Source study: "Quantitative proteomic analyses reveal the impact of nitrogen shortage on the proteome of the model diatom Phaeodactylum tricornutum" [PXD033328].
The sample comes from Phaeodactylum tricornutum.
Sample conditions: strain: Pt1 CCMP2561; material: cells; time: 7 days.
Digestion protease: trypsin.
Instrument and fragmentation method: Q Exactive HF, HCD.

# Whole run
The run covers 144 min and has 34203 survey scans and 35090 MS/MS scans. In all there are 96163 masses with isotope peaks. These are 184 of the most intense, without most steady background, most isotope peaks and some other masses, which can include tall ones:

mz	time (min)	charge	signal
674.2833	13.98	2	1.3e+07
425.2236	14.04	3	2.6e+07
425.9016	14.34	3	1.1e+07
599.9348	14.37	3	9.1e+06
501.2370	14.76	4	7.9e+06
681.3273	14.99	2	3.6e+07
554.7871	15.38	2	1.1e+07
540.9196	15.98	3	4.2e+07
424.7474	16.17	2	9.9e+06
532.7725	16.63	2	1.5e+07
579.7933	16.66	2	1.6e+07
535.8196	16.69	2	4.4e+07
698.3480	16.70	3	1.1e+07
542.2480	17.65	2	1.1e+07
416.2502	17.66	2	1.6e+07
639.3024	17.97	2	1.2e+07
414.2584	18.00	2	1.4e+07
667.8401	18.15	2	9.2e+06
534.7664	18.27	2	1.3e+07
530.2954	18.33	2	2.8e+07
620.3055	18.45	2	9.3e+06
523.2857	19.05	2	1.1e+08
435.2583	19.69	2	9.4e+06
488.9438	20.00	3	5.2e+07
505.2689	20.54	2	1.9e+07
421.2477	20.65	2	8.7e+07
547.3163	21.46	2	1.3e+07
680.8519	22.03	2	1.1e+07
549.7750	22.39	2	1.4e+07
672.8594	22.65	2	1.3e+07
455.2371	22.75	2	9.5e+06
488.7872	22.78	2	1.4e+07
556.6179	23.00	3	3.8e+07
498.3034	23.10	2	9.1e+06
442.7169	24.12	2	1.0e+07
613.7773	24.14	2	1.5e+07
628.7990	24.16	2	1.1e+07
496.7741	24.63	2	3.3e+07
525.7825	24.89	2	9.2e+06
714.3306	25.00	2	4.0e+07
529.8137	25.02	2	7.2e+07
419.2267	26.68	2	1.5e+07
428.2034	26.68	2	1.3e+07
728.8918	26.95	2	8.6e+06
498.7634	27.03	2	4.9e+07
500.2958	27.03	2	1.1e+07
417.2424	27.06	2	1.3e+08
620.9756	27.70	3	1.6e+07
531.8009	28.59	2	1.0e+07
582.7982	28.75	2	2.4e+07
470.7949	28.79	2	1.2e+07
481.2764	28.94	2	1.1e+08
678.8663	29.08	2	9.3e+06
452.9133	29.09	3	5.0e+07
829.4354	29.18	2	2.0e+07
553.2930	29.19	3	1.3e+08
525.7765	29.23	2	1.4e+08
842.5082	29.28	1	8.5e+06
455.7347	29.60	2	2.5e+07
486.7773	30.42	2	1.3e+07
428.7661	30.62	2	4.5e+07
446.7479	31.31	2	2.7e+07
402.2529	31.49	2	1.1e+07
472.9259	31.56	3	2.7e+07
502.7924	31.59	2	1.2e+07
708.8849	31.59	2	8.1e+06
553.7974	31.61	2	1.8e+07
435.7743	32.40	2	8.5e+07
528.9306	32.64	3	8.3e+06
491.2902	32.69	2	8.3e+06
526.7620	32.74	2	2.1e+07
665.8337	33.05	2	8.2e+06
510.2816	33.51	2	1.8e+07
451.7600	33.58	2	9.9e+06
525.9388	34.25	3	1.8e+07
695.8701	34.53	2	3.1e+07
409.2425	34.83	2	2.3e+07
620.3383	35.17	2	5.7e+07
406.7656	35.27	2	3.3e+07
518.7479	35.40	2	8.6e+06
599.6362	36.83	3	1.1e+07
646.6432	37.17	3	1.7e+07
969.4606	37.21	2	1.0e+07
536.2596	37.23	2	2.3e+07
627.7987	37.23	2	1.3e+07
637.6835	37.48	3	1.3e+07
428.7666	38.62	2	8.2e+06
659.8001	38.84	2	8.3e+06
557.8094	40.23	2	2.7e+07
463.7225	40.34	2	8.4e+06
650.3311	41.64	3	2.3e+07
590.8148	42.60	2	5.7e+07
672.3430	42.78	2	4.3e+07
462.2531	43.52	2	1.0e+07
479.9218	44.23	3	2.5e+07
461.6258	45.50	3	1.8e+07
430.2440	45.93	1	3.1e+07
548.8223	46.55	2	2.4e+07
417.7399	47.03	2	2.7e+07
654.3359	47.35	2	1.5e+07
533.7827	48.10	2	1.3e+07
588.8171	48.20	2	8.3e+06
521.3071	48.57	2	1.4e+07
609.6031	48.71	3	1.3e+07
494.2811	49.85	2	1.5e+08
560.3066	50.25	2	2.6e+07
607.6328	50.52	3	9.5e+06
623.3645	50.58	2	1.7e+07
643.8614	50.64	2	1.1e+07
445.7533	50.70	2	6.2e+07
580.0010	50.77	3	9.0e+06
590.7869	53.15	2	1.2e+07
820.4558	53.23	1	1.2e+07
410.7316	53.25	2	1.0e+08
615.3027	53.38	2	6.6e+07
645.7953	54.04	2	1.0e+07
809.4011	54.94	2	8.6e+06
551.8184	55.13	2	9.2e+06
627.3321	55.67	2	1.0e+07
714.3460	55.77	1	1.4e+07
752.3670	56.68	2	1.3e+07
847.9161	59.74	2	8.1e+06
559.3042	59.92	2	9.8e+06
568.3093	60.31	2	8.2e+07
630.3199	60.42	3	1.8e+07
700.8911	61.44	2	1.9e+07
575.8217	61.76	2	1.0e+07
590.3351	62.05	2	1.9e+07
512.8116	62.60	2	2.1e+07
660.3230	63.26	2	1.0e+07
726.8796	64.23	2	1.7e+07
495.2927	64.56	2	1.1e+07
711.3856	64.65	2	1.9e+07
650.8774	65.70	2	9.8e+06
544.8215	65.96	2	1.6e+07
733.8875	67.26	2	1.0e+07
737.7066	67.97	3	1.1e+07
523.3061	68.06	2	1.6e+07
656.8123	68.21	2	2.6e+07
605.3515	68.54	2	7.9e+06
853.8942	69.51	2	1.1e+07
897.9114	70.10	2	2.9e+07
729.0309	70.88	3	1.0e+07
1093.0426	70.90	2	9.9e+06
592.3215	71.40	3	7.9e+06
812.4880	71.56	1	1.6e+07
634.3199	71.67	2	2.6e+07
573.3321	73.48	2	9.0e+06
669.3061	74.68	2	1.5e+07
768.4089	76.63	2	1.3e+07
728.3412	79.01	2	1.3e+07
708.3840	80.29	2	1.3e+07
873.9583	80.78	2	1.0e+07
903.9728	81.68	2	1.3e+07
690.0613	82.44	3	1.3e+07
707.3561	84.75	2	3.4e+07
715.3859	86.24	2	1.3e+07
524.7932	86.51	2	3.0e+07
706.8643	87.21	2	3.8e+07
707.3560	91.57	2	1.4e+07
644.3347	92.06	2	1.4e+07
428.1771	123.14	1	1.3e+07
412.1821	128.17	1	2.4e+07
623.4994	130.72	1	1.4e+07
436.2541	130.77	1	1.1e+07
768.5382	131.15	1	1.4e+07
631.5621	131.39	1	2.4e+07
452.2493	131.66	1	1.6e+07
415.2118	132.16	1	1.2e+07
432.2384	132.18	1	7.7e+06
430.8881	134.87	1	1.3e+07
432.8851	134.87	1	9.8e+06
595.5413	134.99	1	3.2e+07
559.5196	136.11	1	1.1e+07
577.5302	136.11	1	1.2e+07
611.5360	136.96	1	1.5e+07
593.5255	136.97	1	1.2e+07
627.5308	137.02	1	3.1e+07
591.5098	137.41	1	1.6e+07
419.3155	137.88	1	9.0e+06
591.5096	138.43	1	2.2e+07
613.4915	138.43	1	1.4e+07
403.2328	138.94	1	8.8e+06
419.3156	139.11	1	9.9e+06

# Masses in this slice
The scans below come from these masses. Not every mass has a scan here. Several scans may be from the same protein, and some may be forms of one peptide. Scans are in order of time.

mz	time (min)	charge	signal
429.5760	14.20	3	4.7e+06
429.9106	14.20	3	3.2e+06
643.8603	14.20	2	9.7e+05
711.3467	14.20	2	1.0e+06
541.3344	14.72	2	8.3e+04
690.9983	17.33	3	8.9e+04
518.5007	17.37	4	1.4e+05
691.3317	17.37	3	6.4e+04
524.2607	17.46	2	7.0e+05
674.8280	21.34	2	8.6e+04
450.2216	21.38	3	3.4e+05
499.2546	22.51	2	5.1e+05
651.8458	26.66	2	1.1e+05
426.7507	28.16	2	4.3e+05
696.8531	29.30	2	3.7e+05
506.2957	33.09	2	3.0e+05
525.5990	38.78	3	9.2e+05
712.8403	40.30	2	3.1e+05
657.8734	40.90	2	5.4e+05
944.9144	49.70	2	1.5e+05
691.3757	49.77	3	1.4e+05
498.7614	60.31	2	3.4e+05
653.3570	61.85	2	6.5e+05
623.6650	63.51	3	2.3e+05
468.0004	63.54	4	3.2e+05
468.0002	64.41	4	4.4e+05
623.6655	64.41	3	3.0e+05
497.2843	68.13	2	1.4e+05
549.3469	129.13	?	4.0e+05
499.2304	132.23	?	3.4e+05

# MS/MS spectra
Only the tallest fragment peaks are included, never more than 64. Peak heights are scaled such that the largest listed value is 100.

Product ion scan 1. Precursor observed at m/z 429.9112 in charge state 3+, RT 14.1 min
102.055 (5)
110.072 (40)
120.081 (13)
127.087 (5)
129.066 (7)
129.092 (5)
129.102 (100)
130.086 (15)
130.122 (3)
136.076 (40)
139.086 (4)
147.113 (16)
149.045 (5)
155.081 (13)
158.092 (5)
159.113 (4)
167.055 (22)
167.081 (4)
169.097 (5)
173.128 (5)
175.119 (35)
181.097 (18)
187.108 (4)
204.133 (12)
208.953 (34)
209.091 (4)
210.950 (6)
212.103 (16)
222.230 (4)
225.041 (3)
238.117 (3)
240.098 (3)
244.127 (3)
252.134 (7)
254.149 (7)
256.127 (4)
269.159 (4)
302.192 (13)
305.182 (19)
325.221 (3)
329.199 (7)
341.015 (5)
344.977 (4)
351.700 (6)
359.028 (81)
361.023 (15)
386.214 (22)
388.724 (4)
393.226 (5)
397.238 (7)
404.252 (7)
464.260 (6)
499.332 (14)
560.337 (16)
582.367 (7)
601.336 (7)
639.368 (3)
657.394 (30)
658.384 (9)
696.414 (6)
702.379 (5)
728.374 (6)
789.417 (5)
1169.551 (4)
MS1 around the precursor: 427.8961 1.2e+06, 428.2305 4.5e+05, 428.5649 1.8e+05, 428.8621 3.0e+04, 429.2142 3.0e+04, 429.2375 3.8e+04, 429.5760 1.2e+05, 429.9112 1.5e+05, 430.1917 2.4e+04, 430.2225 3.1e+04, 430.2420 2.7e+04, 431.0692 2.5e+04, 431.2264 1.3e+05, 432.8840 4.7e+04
Marked peaks: y1 +K 147.11; y2 +G 204.13; y3 +T 305.18; y4 +V 404.25; y6 +GV 560.34; y7 +P 657.39; y7++ 329.20; y1-H2O 129.10; y1-NH3 130.09; y2-NH3 187.11; b2-CH4SO 181.10; b3-CH4SO 252.13
Candidate: M[Oxidation]PASVKPGVVTGK with an M+1 precursor
Match confidence: high
Next best: none found
From: fructose-bisphosphate aldolase (FbaC1, Q84XB5)

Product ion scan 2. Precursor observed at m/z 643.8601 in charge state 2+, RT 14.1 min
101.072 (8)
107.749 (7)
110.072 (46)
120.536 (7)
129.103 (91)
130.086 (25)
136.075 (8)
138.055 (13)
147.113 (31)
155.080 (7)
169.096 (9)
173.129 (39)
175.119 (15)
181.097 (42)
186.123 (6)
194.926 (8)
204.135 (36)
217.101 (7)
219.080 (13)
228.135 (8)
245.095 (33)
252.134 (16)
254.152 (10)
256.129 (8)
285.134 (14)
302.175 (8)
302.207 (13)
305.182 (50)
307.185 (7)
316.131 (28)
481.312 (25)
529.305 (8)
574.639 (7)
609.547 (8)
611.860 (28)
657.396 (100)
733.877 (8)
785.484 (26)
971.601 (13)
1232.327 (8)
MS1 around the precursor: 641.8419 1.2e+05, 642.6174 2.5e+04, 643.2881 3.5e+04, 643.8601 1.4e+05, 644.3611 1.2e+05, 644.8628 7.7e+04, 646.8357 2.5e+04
Marked peaks: y1 +K 147.11; y2 +G 204.14; y3 +T 305.18; y7 657.40; y8 +K 785.48; y10 +SV 971.60; b2 +M[Oxidation]P 245.10; b3 +A 316.13; y1-H2O 129.10; y1-NH3 130.09; y2-H2O 186.12; b2-CH4SO 181.10; b3-CH4SO 252.13; a2 217.10; p-CH4SO++ 611.86; internal-PG 155.08; internal-PA 169.10; internal-PGV 254.15; internal-PAS 256.13
Candidate: M[Oxidation]PASVKPGVVTGK
Match confidence: high
Next best: none found
From: fructose-bisphosphate aldolase (FbaC1, Q84XB5)

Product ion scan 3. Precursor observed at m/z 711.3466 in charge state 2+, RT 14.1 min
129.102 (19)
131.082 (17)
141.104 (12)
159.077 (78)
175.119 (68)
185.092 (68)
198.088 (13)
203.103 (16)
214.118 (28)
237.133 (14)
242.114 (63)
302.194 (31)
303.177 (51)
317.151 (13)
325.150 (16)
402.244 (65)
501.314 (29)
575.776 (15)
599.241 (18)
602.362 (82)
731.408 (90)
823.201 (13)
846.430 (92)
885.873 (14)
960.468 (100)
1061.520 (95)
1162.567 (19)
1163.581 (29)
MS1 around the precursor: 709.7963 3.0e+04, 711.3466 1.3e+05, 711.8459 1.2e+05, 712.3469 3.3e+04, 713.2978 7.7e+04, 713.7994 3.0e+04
Marked peaks: y1 +R 175.12; y2 +Q 303.18; y3 +V 402.24; y4 +V 501.31; y5 +T 602.36; y6 +E 731.41; y7 +D 846.43; y8 +N 960.47; y9 +T 1061.52; y10 +T 1162.57; b2 +TG 159.08; b3-H2O 242.11; a2 131.08; internal-TT-H2O 185.09; internal-TT 203.10
Candidate: TGTTTNDETVVQR
Match confidence: high
Next best: none found
From: Uncharacterized protein (PTTT1_LOCUS3640, A0A8J9X0G5)

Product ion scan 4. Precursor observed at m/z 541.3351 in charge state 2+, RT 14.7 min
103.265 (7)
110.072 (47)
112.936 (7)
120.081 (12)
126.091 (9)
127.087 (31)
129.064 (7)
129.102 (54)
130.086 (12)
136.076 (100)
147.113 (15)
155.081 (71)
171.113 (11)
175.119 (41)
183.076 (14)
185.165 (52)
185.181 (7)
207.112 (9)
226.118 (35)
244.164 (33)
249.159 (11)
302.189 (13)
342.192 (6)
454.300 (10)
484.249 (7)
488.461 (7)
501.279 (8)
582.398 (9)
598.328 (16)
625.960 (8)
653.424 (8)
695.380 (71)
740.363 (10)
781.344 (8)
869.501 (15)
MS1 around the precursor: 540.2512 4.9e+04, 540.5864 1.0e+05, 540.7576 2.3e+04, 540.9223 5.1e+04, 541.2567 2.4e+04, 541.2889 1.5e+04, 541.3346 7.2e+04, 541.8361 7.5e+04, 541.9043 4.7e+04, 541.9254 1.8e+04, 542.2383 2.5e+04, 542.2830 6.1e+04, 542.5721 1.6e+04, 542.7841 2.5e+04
Marked peaks: y1 +K 147.11; y2 +P 244.16; y4 +PL 454.30; y5 +K 582.40; y6 +A 653.42; y8 +SE 869.50; y1-H2O 129.10; y1-NH3 130.09; a2 185.17
Candidate: LVSEAKPLPK
Match confidence: high
Next best: none found
From: Uncharacterized protein (PHATRDRAFT_42650, B7FP22)

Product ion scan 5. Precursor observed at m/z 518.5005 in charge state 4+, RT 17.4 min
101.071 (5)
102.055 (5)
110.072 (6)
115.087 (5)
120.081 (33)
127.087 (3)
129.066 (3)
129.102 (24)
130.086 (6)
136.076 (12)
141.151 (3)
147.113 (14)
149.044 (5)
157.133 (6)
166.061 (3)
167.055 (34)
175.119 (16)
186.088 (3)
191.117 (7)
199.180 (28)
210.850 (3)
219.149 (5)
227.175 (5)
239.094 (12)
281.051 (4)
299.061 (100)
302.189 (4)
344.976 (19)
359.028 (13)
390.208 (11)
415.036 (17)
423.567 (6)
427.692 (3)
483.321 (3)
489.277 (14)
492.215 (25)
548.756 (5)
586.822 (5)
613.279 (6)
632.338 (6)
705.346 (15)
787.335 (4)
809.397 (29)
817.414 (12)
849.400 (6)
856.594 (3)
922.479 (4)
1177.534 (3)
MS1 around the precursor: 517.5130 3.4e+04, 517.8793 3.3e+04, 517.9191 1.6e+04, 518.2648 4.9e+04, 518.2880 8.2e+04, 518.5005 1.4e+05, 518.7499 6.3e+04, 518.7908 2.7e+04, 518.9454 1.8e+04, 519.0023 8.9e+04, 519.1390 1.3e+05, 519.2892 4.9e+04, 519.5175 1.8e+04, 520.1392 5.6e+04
Marked peaks: y1 +R 175.12; y3 +QS 390.21; y4 +V 489.28; y6 +SE 705.35; b7++ 427.69; b8++ +E 492.22; b9++ +L 548.76; immonium Q 101.07; immonium E 102.06; immonium H 110.07
Candidate: TRDDHTQELQAASEVQSR
Match confidence: fairly high
Next best: none found
From: Uncharacterized protein (PTTT1_LOCUS34342, A0A8J9TRV5)

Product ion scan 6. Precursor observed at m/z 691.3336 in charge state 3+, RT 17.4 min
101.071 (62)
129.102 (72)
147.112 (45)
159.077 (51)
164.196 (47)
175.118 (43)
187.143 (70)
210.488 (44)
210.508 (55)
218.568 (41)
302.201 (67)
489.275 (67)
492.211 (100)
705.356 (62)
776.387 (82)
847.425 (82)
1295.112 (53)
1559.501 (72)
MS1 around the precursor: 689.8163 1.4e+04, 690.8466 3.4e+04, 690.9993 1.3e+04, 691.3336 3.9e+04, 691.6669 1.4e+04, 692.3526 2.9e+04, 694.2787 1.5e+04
Marked peaks: y1 +R 175.12; y4 +VQS 489.28; y6 +SE 705.36; y7 +A 776.39; y8 +A 847.43; b8++ 492.21; immonium Q 101.07
Candidate: TRDDHTQELQAASEVQSR with an M+1 precursor
Match confidence: fairly high
Next best: none found
From: Uncharacterized protein (PTTT1_LOCUS34342, A0A8J9TRV5)

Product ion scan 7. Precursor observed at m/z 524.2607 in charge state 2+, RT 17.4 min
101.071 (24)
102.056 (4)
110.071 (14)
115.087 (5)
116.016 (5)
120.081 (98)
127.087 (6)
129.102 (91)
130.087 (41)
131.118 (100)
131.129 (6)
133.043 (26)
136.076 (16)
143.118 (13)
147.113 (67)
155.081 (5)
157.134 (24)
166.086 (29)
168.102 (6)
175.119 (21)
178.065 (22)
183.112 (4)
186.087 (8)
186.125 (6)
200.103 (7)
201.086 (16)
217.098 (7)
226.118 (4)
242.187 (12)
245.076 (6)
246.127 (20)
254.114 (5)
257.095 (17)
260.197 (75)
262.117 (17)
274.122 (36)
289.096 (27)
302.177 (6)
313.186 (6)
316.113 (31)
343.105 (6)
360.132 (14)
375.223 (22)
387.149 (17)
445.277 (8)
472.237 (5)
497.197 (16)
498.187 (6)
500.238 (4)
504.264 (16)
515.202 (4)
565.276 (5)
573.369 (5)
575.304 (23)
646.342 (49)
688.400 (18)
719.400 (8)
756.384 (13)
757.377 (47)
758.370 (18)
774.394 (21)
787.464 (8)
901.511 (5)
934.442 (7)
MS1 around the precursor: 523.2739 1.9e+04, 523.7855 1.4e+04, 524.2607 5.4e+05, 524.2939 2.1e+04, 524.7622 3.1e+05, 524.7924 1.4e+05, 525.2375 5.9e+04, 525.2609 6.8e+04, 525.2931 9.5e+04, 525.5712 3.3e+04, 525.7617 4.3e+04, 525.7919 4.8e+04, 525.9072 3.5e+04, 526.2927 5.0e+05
Marked peaks: y1 +K 147.11; y2 +L 260.20; y3 +D 375.22; y4 +E 504.26; y5 +A 575.30; y6 +A 646.34; y7 +Q 774.39; y8 +C[Carbamidomethyl] 934.44; b2 +LC[Carbamidomethyl] 274.12; y1-H2O 129.10; y1-NH3 130.09; y2-H2O 242.19; y7-H2O 756.38; y7-NH3 757.38; a2 246.13; internal-AED 316.11; internal-C[Carbamidomethyl]QA 360.13; internal-AAED 387.15; immonium Q 101.07; immonium E 102.06; immonium C(cam) 133.04
Candidate: LC[Carbamidomethyl]QAAEDLK
Match confidence: high
Next best: none found
From: fructose-bisphosphate aldolase (FbaC1, Q84XB5)

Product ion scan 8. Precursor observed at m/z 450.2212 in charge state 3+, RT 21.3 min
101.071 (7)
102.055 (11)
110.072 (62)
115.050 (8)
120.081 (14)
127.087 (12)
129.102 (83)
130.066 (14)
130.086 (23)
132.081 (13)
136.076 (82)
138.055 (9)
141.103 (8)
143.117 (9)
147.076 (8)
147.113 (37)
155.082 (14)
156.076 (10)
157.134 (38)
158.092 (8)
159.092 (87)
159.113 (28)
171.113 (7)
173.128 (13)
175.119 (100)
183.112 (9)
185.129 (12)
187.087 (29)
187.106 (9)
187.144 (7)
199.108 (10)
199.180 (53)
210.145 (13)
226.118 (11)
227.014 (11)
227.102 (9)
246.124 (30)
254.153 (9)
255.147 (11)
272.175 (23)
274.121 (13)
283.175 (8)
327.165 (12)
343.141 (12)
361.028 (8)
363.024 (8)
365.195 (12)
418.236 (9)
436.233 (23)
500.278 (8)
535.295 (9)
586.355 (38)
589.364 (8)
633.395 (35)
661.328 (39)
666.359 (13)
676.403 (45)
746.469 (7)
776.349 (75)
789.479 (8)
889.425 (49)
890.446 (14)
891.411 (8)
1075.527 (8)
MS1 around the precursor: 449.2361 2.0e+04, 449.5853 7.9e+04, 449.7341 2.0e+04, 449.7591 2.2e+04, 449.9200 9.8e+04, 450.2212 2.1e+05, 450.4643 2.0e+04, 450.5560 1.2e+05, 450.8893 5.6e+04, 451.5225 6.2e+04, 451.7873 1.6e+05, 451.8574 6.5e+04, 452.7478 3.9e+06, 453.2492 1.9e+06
Marked peaks: y1 +R 175.12; y3 +KD 418.24; y5 +NE 661.33; y6 +D 776.35; y7 +I 889.43; y8 +W 1075.53; b2 +VS 187.11; y1-NH3 158.09; a2 159.11; immonium E 102.06; immonium W 159.09
Candidate: VSSWIDNEKDR
Match confidence: high
Next best: none found
From: Amidohydrolase-related domain-containing protein (PTTT1_LOCUS25956, A0A8J9S6C4)

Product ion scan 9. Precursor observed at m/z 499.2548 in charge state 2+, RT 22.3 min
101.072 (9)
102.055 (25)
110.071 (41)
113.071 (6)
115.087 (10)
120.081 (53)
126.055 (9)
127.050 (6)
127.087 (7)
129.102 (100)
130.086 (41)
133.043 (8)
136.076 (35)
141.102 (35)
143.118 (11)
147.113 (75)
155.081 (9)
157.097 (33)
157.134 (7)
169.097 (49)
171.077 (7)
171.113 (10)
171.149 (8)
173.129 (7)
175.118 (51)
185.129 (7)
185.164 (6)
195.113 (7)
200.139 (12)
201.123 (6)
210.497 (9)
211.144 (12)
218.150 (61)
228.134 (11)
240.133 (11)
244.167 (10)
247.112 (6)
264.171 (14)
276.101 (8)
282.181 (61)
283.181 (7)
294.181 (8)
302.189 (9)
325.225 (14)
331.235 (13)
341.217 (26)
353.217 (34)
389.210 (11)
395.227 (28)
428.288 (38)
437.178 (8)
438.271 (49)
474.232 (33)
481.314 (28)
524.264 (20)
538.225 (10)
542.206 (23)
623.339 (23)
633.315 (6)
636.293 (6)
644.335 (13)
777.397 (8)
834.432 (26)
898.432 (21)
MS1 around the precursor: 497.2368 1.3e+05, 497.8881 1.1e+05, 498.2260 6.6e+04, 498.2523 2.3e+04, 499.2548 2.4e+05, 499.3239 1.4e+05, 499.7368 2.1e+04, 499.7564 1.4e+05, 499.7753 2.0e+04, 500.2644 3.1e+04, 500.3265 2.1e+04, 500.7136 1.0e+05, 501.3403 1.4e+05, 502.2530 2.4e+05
Marked peaks: y1 +K 147.11; y2 +F 294.18; y3 +T 395.23; y4 +E 524.26; y5 +V 623.34; y8 +GAM[Oxidation] 898.43; b2 +VG 157.10; b3 +A 228.13; b5 +M[Oxidation]V 474.23; y1-NH3 130.09; y8-CH4SO 834.43; a2 129.10; a3 200.14; internal-GAM[Oxidation] 276.10; immonium E 102.06; immonium F 120.08
Candidate: VGAM[Oxidation]VETFK
Match confidence: high
Next best: none found
From: Uncharacterized protein (PTTT1_LOCUS34342, A0A8J9TRV5)

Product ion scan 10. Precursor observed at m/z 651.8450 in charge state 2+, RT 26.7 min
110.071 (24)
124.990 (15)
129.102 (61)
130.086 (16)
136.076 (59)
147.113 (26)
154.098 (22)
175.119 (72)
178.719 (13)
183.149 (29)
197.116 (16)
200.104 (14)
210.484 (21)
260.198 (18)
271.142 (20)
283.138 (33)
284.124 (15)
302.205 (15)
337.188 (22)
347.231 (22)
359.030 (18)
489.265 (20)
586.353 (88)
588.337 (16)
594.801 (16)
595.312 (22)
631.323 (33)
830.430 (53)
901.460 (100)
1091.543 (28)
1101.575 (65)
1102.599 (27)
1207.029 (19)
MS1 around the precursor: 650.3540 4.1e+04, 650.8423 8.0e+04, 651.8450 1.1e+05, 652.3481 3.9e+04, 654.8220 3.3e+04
Marked peaks: y1 +R 175.12; y3 +WQ 489.27; y5 +AA 631.32; y7 +AQ 830.43; y8 +A 901.46; y10 +TV 1101.58; b2 +QA 200.10; b3-H2O 283.14; b3-NH3 284.12; internal-AAQ 271.14
Candidate: QATVAAQAAWQR with an M+2 precursor
Match confidence: high
Next best: none found
From: Uncharacterized protein (PTTT1_LOCUS34342, A0A8J9TRV5)

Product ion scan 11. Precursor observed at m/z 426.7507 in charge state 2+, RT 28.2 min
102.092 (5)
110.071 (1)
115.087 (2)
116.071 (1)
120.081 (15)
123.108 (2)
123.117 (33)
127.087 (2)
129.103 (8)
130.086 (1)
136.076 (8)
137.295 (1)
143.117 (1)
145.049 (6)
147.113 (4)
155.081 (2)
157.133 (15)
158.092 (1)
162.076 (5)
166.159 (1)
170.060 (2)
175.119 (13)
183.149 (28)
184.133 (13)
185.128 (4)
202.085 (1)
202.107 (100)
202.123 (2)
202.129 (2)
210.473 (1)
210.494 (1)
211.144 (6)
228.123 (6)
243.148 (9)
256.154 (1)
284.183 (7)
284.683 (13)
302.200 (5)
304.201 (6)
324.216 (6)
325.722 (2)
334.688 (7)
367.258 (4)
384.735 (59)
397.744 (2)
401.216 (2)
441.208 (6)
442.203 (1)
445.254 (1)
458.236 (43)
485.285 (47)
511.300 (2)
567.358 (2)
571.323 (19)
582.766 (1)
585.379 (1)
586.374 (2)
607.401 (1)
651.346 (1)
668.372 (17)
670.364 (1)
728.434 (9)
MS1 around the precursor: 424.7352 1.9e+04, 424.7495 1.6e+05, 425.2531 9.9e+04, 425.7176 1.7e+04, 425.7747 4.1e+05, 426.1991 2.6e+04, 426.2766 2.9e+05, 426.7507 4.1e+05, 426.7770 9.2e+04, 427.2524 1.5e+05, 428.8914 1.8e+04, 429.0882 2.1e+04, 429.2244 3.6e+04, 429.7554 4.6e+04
Marked peaks: y1 +R 175.12; y3 +PE 401.22; y4 +G 458.24; y5 +I 571.32; y6 +P 668.37; y6++ 334.69; b2 +AL 185.13; y1-NH3 158.09; y4-NH3 441.21; y6-NH3 651.35; a2 157.13
Candidate: ALPIGPER
Match confidence: high
Next best: none found
From: Uncharacterized protein (PTTT1_LOCUS34342, A0A8J9TRV5)

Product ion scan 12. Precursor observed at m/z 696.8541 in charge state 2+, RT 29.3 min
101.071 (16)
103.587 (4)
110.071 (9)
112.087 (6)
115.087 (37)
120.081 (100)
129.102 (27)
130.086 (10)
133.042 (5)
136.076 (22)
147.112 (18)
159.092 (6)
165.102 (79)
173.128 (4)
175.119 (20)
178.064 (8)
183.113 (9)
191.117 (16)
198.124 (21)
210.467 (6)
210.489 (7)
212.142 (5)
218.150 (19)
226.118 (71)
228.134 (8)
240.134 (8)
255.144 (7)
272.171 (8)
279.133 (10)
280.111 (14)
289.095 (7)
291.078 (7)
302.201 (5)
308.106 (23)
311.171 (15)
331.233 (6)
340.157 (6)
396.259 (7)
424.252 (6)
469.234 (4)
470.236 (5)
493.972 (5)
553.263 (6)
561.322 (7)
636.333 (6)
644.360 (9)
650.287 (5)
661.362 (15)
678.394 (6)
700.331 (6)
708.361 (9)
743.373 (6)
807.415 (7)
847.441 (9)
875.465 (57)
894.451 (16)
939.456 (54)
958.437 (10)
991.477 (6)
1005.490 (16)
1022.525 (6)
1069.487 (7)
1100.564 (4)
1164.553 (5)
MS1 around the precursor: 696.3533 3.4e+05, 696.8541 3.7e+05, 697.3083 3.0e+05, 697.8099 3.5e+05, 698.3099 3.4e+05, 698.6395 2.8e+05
Marked peaks: y1 +K 147.11; y2 +A 218.15; y5 +STM[Oxidation] 553.26; y6 +F 700.33; y9 +PAA 939.46; y9++ 470.24; y11 +PQ 1164.55; b2 +LN 228.13; y1-H2O 129.10; y1-NH3 130.09; y6-CH4SO 636.33; y9-CH4SO 875.47; y11-CH4SO 1100.56; internal-PAA 240.13; immonium Q 101.07; immonium F 120.08
Candidate: LNPQPAAFSTM[Oxidation]AK with an M+1 precursor
Match confidence: high
Next best: none found
From: PDZ domain-containing protein (PHATRDRAFT_50157, B7GD52)

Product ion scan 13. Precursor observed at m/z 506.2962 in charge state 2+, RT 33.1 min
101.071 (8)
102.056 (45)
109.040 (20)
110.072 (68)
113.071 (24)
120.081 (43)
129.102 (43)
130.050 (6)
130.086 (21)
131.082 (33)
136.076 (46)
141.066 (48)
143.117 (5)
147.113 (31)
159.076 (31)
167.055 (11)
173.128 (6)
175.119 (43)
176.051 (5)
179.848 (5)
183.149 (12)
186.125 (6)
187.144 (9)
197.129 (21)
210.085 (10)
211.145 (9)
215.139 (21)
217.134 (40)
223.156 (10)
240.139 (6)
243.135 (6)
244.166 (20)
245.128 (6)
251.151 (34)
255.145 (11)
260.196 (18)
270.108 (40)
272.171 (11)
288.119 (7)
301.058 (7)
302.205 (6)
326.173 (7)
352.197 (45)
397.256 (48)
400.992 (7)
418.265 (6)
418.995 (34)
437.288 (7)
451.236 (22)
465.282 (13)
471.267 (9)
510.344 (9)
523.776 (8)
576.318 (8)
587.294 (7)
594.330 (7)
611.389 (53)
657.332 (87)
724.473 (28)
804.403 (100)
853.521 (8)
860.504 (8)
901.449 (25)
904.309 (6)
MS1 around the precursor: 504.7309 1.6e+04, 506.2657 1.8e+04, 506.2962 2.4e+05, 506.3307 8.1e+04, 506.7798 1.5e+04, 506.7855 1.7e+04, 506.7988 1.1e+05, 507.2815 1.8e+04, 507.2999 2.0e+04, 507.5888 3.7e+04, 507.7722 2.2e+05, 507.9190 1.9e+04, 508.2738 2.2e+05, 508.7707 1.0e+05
Marked peaks: y1 +K 147.11; y2 +L 260.20; y3 +H 397.26; y4 +L 510.34; y5 +T 611.39; y6 +I 724.47; y7 +E 853.52; b2 +GT 159.08; b3 +E 288.12; y1-H2O 129.10; y1-NH3 130.09; b2-H2O 141.07; b3-H2O 270.11; a2 131.08; internal-TLH 352.20; internal-ITLH 465.28; immonium E 102.06; immonium H 110.07
Candidate: GTEITLHLK
Match confidence: high
Next best: none found
From: Heat shock protein 90 (PTTT1_LOCUS36965, A0A8J9SS28)

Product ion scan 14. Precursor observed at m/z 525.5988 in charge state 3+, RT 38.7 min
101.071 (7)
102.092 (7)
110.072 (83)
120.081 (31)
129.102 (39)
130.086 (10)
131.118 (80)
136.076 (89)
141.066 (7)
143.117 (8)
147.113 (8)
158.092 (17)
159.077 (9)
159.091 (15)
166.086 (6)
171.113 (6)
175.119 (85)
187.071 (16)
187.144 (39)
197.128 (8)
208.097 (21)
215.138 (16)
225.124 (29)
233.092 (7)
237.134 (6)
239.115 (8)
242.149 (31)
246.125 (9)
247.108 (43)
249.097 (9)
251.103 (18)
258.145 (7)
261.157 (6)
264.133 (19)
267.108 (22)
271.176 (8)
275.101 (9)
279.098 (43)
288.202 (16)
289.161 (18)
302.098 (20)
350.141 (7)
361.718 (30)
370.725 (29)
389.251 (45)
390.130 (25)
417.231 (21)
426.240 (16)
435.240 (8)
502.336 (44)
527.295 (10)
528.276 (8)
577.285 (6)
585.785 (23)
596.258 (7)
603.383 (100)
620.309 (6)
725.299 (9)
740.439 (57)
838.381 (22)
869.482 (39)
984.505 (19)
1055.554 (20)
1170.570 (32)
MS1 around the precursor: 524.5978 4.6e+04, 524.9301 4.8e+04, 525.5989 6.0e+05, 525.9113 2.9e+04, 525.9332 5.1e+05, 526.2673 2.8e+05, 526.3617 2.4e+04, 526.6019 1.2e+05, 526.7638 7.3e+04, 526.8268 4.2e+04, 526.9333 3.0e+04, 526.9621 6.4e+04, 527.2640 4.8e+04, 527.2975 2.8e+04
Marked peaks: y1 +R 175.12; y2 +I 288.20; y3 +T 389.25; y4 +L 502.34; y5 +T 603.38; y6 +H 740.44; y6++ 370.73; y7 +E 869.48; y7++ 435.24; y8 +D 984.51; y9 +A 1055.55; y9++ 528.28; y10 +D 1170.57; y10++ 585.79; b2 +IQ 242.15; y1-NH3 158.09; y2-NH3 271.18; y6-H2O++ 361.72; y7-H2O++ 426.24; y10-NH3++ 577.29; b2-NH3 225.12; internal-DA-CO 159.08; internal-DA 187.07; internal-TL-CO 187.14; internal-TL-H2O 197.13; internal-TL 215.14; internal-HT 239.12; internal-EH-H2O 249.10; internal-YD-CO 251.10; internal-EH 267.11; internal-YD 279.10; internal-DAD 302.10; immonium Q 101.07; immonium H 110.07; immonium Y 136.08
Candidate: IQYDADEHTLTIR
Match confidence: high
Next best: none found
From: Heat shock protein 90 (PTTT1_LOCUS36965, A0A8J9SS28)

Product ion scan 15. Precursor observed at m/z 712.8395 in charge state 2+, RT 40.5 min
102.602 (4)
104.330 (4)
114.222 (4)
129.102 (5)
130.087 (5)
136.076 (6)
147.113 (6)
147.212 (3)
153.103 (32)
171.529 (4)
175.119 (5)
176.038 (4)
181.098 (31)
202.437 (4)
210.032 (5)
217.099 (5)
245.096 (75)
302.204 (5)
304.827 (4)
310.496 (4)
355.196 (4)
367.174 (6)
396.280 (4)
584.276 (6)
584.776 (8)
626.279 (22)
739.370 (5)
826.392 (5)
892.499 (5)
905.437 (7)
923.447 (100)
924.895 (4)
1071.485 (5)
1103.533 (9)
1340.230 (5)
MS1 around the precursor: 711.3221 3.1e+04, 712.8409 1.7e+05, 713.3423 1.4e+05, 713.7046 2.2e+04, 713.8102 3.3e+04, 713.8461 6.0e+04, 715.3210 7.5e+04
Marked peaks: y1 +K 147.11; y6 626.28; y7 +I 739.37; y8 +S 826.39; y9 +P 923.45; y11++ +PM[Oxidation] 584.28; b4 355.20; y1-H2O 129.10; y1-NH3 130.09; y9-H2O 905.44; y11-CH4SO 1103.53; internal-PM[Oxidation]-CO 217.10; internal-PM[Oxidation] 245.10; immonium Y 136.08; y11++ iso1 584.78
Candidate: GSIPM[Oxidation]PSIGYGSDK
Match confidence: high
Next best: none found
From: 60S ribosomal protein L32 (PTTT1_LOCUS40310, A0A8J9X6K8)

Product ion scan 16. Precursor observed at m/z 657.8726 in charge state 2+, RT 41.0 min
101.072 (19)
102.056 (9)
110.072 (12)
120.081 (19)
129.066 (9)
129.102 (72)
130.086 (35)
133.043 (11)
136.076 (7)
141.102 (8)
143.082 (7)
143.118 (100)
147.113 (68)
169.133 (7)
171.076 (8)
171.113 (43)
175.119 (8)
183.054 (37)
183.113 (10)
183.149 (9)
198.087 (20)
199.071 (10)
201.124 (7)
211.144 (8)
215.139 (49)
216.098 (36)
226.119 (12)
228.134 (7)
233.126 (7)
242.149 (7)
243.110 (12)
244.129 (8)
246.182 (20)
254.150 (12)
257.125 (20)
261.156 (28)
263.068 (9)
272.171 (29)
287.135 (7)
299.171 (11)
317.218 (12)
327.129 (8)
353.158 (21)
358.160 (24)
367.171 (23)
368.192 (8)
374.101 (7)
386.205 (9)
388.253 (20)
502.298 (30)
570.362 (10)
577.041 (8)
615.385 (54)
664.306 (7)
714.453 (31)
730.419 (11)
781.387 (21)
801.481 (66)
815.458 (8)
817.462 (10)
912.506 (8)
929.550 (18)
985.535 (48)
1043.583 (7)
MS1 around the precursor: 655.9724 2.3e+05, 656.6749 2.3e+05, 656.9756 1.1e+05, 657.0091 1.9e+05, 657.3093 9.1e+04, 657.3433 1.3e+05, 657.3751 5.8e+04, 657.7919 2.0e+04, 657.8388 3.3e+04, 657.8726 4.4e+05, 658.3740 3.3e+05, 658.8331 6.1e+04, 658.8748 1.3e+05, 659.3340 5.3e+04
Marked peaks: y1 +K 147.11; y2 +V 246.18; y3 +A 317.22; y4 +A 388.25; y5 +N 502.30; y6 +L 615.39; y7 +V 714.45; y8 +S 801.48; y9 +Q 929.55; y10 +N 1043.58; b2 +GI 171.11; b4 +TN 386.21; y1-H2O 129.10; y1-NH3 130.09; y9-NH3 912.51; b3-H2O 254.15; b4-H2O 368.19; a2 143.12; internal-AA 143.08; internal-TN-H2O 198.09; internal-IT 215.14; internal-TN 216.10; internal-LN 228.13; internal-AAV 242.15; internal-NQ 243.11; internal-NAA 257.13; internal-LNA 299.17; immonium Q 101.07
Candidate: GITNQSVLNAAVK
Match confidence: high
Next best: none found
From: PDZ domain-containing protein (PHATRDRAFT_50157, B7GD52)

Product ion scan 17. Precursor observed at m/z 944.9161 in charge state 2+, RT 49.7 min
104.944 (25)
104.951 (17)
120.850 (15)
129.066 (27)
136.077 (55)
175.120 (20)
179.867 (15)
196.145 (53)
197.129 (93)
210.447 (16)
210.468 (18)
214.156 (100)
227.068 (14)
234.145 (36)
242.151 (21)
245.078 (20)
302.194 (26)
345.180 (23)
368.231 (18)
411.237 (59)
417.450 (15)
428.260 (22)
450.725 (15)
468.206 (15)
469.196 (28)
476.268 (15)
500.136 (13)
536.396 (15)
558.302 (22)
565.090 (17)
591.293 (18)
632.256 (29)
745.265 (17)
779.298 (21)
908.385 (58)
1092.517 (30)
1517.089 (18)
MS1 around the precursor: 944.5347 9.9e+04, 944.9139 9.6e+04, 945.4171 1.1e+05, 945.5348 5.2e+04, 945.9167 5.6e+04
Marked peaks: no ion series assigned
Candidate: unknown

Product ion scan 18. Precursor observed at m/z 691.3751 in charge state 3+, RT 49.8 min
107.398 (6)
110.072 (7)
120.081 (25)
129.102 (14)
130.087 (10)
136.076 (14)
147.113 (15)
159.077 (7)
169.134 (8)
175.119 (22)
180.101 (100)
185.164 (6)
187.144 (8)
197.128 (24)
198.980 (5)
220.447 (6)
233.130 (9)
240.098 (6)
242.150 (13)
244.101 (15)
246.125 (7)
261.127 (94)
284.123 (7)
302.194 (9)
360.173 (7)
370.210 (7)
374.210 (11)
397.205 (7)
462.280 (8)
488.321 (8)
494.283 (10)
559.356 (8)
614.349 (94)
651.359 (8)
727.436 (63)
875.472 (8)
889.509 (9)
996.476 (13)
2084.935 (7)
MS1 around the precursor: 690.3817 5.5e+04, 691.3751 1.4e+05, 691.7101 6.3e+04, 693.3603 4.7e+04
Marked peaks: y1 +R 175.12; y4 +LLS 488.32; y5 +A 559.36; y8 +TTQ 889.51; b2 +LQ 242.15; b3 +Q 370.21
Candidate: LQQLQQQGTSATTQALLSR
Match confidence: fairly high
Next best: none found
From: Uncharacterized protein (PHATRDRAFT_42650, B7FP22)

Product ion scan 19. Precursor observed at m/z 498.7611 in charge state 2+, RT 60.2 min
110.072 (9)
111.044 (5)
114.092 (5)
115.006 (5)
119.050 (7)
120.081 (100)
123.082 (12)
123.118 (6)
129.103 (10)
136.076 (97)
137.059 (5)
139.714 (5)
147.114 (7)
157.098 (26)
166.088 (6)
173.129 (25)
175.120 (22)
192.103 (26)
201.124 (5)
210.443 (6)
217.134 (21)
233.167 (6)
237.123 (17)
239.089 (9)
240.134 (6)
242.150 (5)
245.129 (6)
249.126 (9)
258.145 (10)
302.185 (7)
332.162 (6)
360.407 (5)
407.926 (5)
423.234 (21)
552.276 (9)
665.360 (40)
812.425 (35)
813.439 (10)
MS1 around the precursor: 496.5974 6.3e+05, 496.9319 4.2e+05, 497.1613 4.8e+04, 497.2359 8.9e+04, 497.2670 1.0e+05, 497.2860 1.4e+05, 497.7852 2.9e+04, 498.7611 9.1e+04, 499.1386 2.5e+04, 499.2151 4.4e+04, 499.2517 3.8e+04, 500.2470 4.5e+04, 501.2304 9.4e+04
Marked peaks: y1 +R 175.12; y3 +TF 423.23; y4 +E 552.28; y5 +L 665.36; y6 +F 812.43; b3 +SPF 332.16; a2 157.10; internal-PF-CO 217.13; internal-PF 245.13; immonium F 120.08
Candidate: SPFLETFR
Match confidence: high
Next best: none found
From: Heat shock protein 90 (PTTT1_LOCUS36965, A0A8J9SS28)

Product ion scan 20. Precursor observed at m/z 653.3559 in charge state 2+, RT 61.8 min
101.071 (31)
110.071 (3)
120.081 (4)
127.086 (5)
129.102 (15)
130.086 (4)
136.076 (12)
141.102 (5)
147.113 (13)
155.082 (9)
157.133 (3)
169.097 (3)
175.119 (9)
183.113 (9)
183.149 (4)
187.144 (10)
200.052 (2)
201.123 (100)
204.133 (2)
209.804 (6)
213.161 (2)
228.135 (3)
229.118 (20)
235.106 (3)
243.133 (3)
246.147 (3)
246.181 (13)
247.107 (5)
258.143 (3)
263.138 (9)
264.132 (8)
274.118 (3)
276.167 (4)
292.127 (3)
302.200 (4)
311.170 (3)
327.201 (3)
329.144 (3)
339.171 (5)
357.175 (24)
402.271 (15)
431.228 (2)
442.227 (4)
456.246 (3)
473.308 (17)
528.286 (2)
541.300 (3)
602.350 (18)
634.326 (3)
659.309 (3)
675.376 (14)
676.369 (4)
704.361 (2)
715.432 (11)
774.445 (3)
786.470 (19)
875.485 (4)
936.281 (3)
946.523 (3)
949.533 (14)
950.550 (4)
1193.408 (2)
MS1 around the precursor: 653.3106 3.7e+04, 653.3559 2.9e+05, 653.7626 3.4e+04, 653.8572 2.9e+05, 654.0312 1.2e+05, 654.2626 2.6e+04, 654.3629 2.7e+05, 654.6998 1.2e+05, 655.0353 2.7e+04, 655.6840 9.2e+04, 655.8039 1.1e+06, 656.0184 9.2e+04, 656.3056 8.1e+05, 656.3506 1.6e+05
Marked peaks: y1 +K 147.11; y2 +V 246.18; y4 +GV 402.27; y5 +A 473.31; y6 +E 602.35; y7 +I 715.43; y8 +A 786.47; y9 +Y 949.53; b2 +DI 229.12; b3 +Q 357.18; b6 +YAI 704.36; y1-H2O 129.10; y1-NH3 130.09; a2 201.12; a6 676.37; internal-AGV 228.14; internal-YA 235.11; internal-IE 243.13; internal-QY-CO 264.13; internal-QY 292.13; internal-AGVV 327.20; immonium Q 101.07; immonium Y 136.08
Candidate: DIQYAIEAGVVK
Match confidence: high
Next best: none found
From: fructose-bisphosphate aldolase (FbaC1, Q84XB5)

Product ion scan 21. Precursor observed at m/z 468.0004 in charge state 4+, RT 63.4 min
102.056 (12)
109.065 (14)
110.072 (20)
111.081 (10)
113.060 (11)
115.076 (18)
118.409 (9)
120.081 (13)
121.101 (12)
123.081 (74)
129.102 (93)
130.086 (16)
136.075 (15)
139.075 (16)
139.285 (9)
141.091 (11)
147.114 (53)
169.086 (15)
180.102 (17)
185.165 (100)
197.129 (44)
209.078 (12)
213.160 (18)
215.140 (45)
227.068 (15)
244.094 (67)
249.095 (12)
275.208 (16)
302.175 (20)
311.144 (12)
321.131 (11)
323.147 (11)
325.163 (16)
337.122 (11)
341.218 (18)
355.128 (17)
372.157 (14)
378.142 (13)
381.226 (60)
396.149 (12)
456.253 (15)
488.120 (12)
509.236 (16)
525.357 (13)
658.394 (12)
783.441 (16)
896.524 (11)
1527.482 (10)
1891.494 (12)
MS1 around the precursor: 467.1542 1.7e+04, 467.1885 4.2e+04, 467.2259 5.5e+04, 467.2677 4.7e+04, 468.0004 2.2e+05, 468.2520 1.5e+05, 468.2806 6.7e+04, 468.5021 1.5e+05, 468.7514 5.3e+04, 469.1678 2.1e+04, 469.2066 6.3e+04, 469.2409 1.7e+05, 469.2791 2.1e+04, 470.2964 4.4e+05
Marked peaks: y1 +K 147.11; y2 +K 275.21; y4 +HI 525.36; y6 +EE 783.44; y7 +L 896.52; b2 +VI 213.16; b3 +Q 341.22; b4 +D 456.25; y1-H2O 129.10; y1-NH3 130.09; a2 185.17; internal-LEEH 509.24; immonium E 102.06; immonium H 110.07
Candidate: VIQDQIM[Oxidation]ELEEHIKK
Match confidence: high
Next best: none found
From: Uncharacterized protein (PTTT1_LOCUS3640, A0A8J9X0G5)

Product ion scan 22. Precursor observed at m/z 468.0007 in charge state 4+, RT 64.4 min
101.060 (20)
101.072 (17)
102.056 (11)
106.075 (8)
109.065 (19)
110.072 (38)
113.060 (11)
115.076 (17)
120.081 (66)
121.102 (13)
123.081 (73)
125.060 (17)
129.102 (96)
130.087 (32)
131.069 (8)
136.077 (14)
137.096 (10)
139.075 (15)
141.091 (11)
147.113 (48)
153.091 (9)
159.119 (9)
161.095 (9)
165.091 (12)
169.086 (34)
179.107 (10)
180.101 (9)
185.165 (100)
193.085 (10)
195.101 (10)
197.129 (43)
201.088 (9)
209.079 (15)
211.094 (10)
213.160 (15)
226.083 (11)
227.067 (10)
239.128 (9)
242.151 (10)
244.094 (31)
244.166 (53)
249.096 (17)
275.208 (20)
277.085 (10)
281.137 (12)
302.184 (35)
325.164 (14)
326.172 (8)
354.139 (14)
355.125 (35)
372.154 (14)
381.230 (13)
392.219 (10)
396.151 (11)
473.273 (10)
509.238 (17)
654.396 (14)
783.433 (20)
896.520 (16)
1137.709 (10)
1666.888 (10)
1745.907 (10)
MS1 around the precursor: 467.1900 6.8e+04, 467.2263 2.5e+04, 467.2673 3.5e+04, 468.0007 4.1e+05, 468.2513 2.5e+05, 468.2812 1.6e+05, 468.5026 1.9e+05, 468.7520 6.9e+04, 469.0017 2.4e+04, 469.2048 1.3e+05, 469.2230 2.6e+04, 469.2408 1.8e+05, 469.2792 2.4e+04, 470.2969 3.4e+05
The same precursor as scan 21. The peaks in common include that scan's b2, y1, y2, y6 and y7.
Marked peaks: y1 +K 147.11; y2 +K 275.21; y5 +EHI 654.40; y6 +E 783.43; y6++ 392.22; y7 +L 896.52; b2 +VI 213.16; y1-H2O 129.10; y1-NH3 130.09; a2 185.17; internal-QDQ 372.15; internal-EEH 396.15; internal-LEEH 509.24; immonium Q 101.07; immonium E 102.06; immonium H 110.07
Candidate: VIQDQIM[Oxidation]ELEEHIKK
Match confidence: fairly high
Next best: none found
From: Uncharacterized protein (PTTT1_LOCUS3640, A0A8J9X0G5)

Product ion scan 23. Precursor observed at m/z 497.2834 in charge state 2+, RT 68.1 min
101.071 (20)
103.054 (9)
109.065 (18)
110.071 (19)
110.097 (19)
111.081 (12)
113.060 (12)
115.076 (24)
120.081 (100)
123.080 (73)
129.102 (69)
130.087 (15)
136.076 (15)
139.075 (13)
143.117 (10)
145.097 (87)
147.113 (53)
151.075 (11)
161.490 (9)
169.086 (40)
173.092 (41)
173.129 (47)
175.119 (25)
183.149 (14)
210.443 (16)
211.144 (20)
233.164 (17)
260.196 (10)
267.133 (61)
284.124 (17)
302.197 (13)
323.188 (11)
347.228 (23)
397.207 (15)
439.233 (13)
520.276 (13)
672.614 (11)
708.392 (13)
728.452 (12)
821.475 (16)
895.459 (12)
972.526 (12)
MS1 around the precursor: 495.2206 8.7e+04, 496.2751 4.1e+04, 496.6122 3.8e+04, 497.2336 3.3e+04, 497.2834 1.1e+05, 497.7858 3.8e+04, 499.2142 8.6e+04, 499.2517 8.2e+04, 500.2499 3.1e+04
Marked peaks: y1 +K 147.11; y2 +L 260.20; y3 +S 347.23; y6 +DFV 708.39; y7 +L 821.48; b2 +TA 173.09; y1-H2O 129.10; y1-NH3 130.09; a2 145.10; immonium F 120.08
Candidate: TALDFVSLK
Match confidence: fairly high
Next best: none found
From: Uncharacterized protein (PTTT1_LOCUS41682, A0A8J9SFW2)

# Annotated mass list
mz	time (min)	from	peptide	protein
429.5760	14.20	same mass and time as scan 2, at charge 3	M[Oxidation]PASVKPGVVTGK	FbaC1
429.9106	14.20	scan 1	M[Oxidation]PASVKPGVVTGK with an M+1 precursor	FbaC1
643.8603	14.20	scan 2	M[Oxidation]PASVKPGVVTGK	FbaC1
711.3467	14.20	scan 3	TGTTTNDETVVQR	Uncharacterized protein (A0A8J9X0G5)
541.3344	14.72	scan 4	LVSEAKPLPK	Uncharacterized protein (B7FP22)
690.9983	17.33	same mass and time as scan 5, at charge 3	TRDDHTQELQAASEVQSR	Uncharacterized protein (A0A8J9TRV5)
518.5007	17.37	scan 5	TRDDHTQELQAASEVQSR	Uncharacterized protein (A0A8J9TRV5)
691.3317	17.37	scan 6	TRDDHTQELQAASEVQSR with an M+1 precursor	Uncharacterized protein (A0A8J9TRV5)
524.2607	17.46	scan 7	LC[Carbamidomethyl]QAAEDLK	FbaC1
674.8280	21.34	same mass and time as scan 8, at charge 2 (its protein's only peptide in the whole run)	VSSWIDNEKDR	Amidohydrolase-related domain-containing protein (A0A8J9S6C4) (rests on one peptide)
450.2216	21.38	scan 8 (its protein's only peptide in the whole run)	VSSWIDNEKDR	Amidohydrolase-related domain-containing protein (A0A8J9S6C4) (rests on one peptide)
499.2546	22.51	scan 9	VGAM[Oxidation]VETFK	Uncharacterized protein (A0A8J9TRV5)
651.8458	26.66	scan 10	QATVAAQAAWQR with an M+2 precursor	Uncharacterized protein (A0A8J9TRV5)
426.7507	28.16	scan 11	ALPIGPER	Uncharacterized protein (A0A8J9TRV5)
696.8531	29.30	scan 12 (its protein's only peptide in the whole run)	LNPQPAAFSTM[Oxidation]AK with an M+1 precursor	PDZ domain-containing protein (B7GD52) (rests on one peptide)
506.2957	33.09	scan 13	GTEITLHLK	Heat shock protein 90 (A0A8J9SS28)
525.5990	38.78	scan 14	IQYDADEHTLTIR	Heat shock protein 90 (A0A8J9SS28)
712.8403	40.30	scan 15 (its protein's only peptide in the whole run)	GSIPM[Oxidation]PSIGYGSDK	60S ribosomal protein L32 (A0A8J9X6K8) (rests on one peptide)
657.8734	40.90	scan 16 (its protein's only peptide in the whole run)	GITNQSVLNAAVK	PDZ domain-containing protein (B7GD52) (rests on one peptide)
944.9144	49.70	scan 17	unlabelled	-
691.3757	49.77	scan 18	LQQLQQQGTSATTQALLSR	Uncharacterized protein (B7FP22)
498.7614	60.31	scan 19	SPFLETFR	Heat shock protein 90 (A0A8J9SS28)
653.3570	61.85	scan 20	DIQYAIEAGVVK	FbaC1
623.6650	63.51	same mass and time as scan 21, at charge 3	VIQDQIM[Oxidation]ELEEHIKK	Uncharacterized protein (A0A8J9X0G5)
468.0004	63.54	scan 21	VIQDQIM[Oxidation]ELEEHIKK	Uncharacterized protein (A0A8J9X0G5)
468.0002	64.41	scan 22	VIQDQIM[Oxidation]ELEEHIKK	Uncharacterized protein (A0A8J9X0G5)
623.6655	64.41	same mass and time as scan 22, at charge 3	VIQDQIM[Oxidation]ELEEHIKK	Uncharacterized protein (A0A8J9X0G5)
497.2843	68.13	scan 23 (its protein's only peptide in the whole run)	TALDFVSLK	Uncharacterized protein (A0A8J9SFW2) (rests on one peptide)
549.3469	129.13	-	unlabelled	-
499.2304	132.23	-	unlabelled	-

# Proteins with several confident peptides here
- Scans 1, 2, 7 and 20: 3 peptides of fructose-bisphosphate aldolase (FbaC1, Q84XB5). These scans cover residues 45-57, 316-327 and 388-396 of its 402 residues.
- Scans 3, 21 and 22: 2 peptides of Uncharacterized protein (PTTT1_LOCUS3640, A0A8J9X0G5). These scans cover residues 2-14 and 83-97 of its 162 residues.
- Scans 4 and 18: 2 peptides of Uncharacterized protein (PHATRDRAFT_42650, B7FP22). These scans cover residues 50-68 and 127-136 of its 796 residues.
- Scans 5, 6, 9, 10 and 11: 4 peptides of Uncharacterized protein (PTTT1_LOCUS34342, A0A8J9TRV5). These scans cover residues 176-187, 368-376, 418-435 and 615-622 of its 713 residues.
- Scans 12 and 16: 2 peptides of PDZ domain-containing protein (PHATRDRAFT_50157, B7GD52). These scans cover residues 224-236 and 336-348 of its 1494 residues.
- Scans 13, 14 and 19: 3 peptides of Heat shock protein 90 (PTTT1_LOCUS36965, A0A8J9SS28). These scans cover residues 72-84, 182-190 and 523-530 of its 716 residues.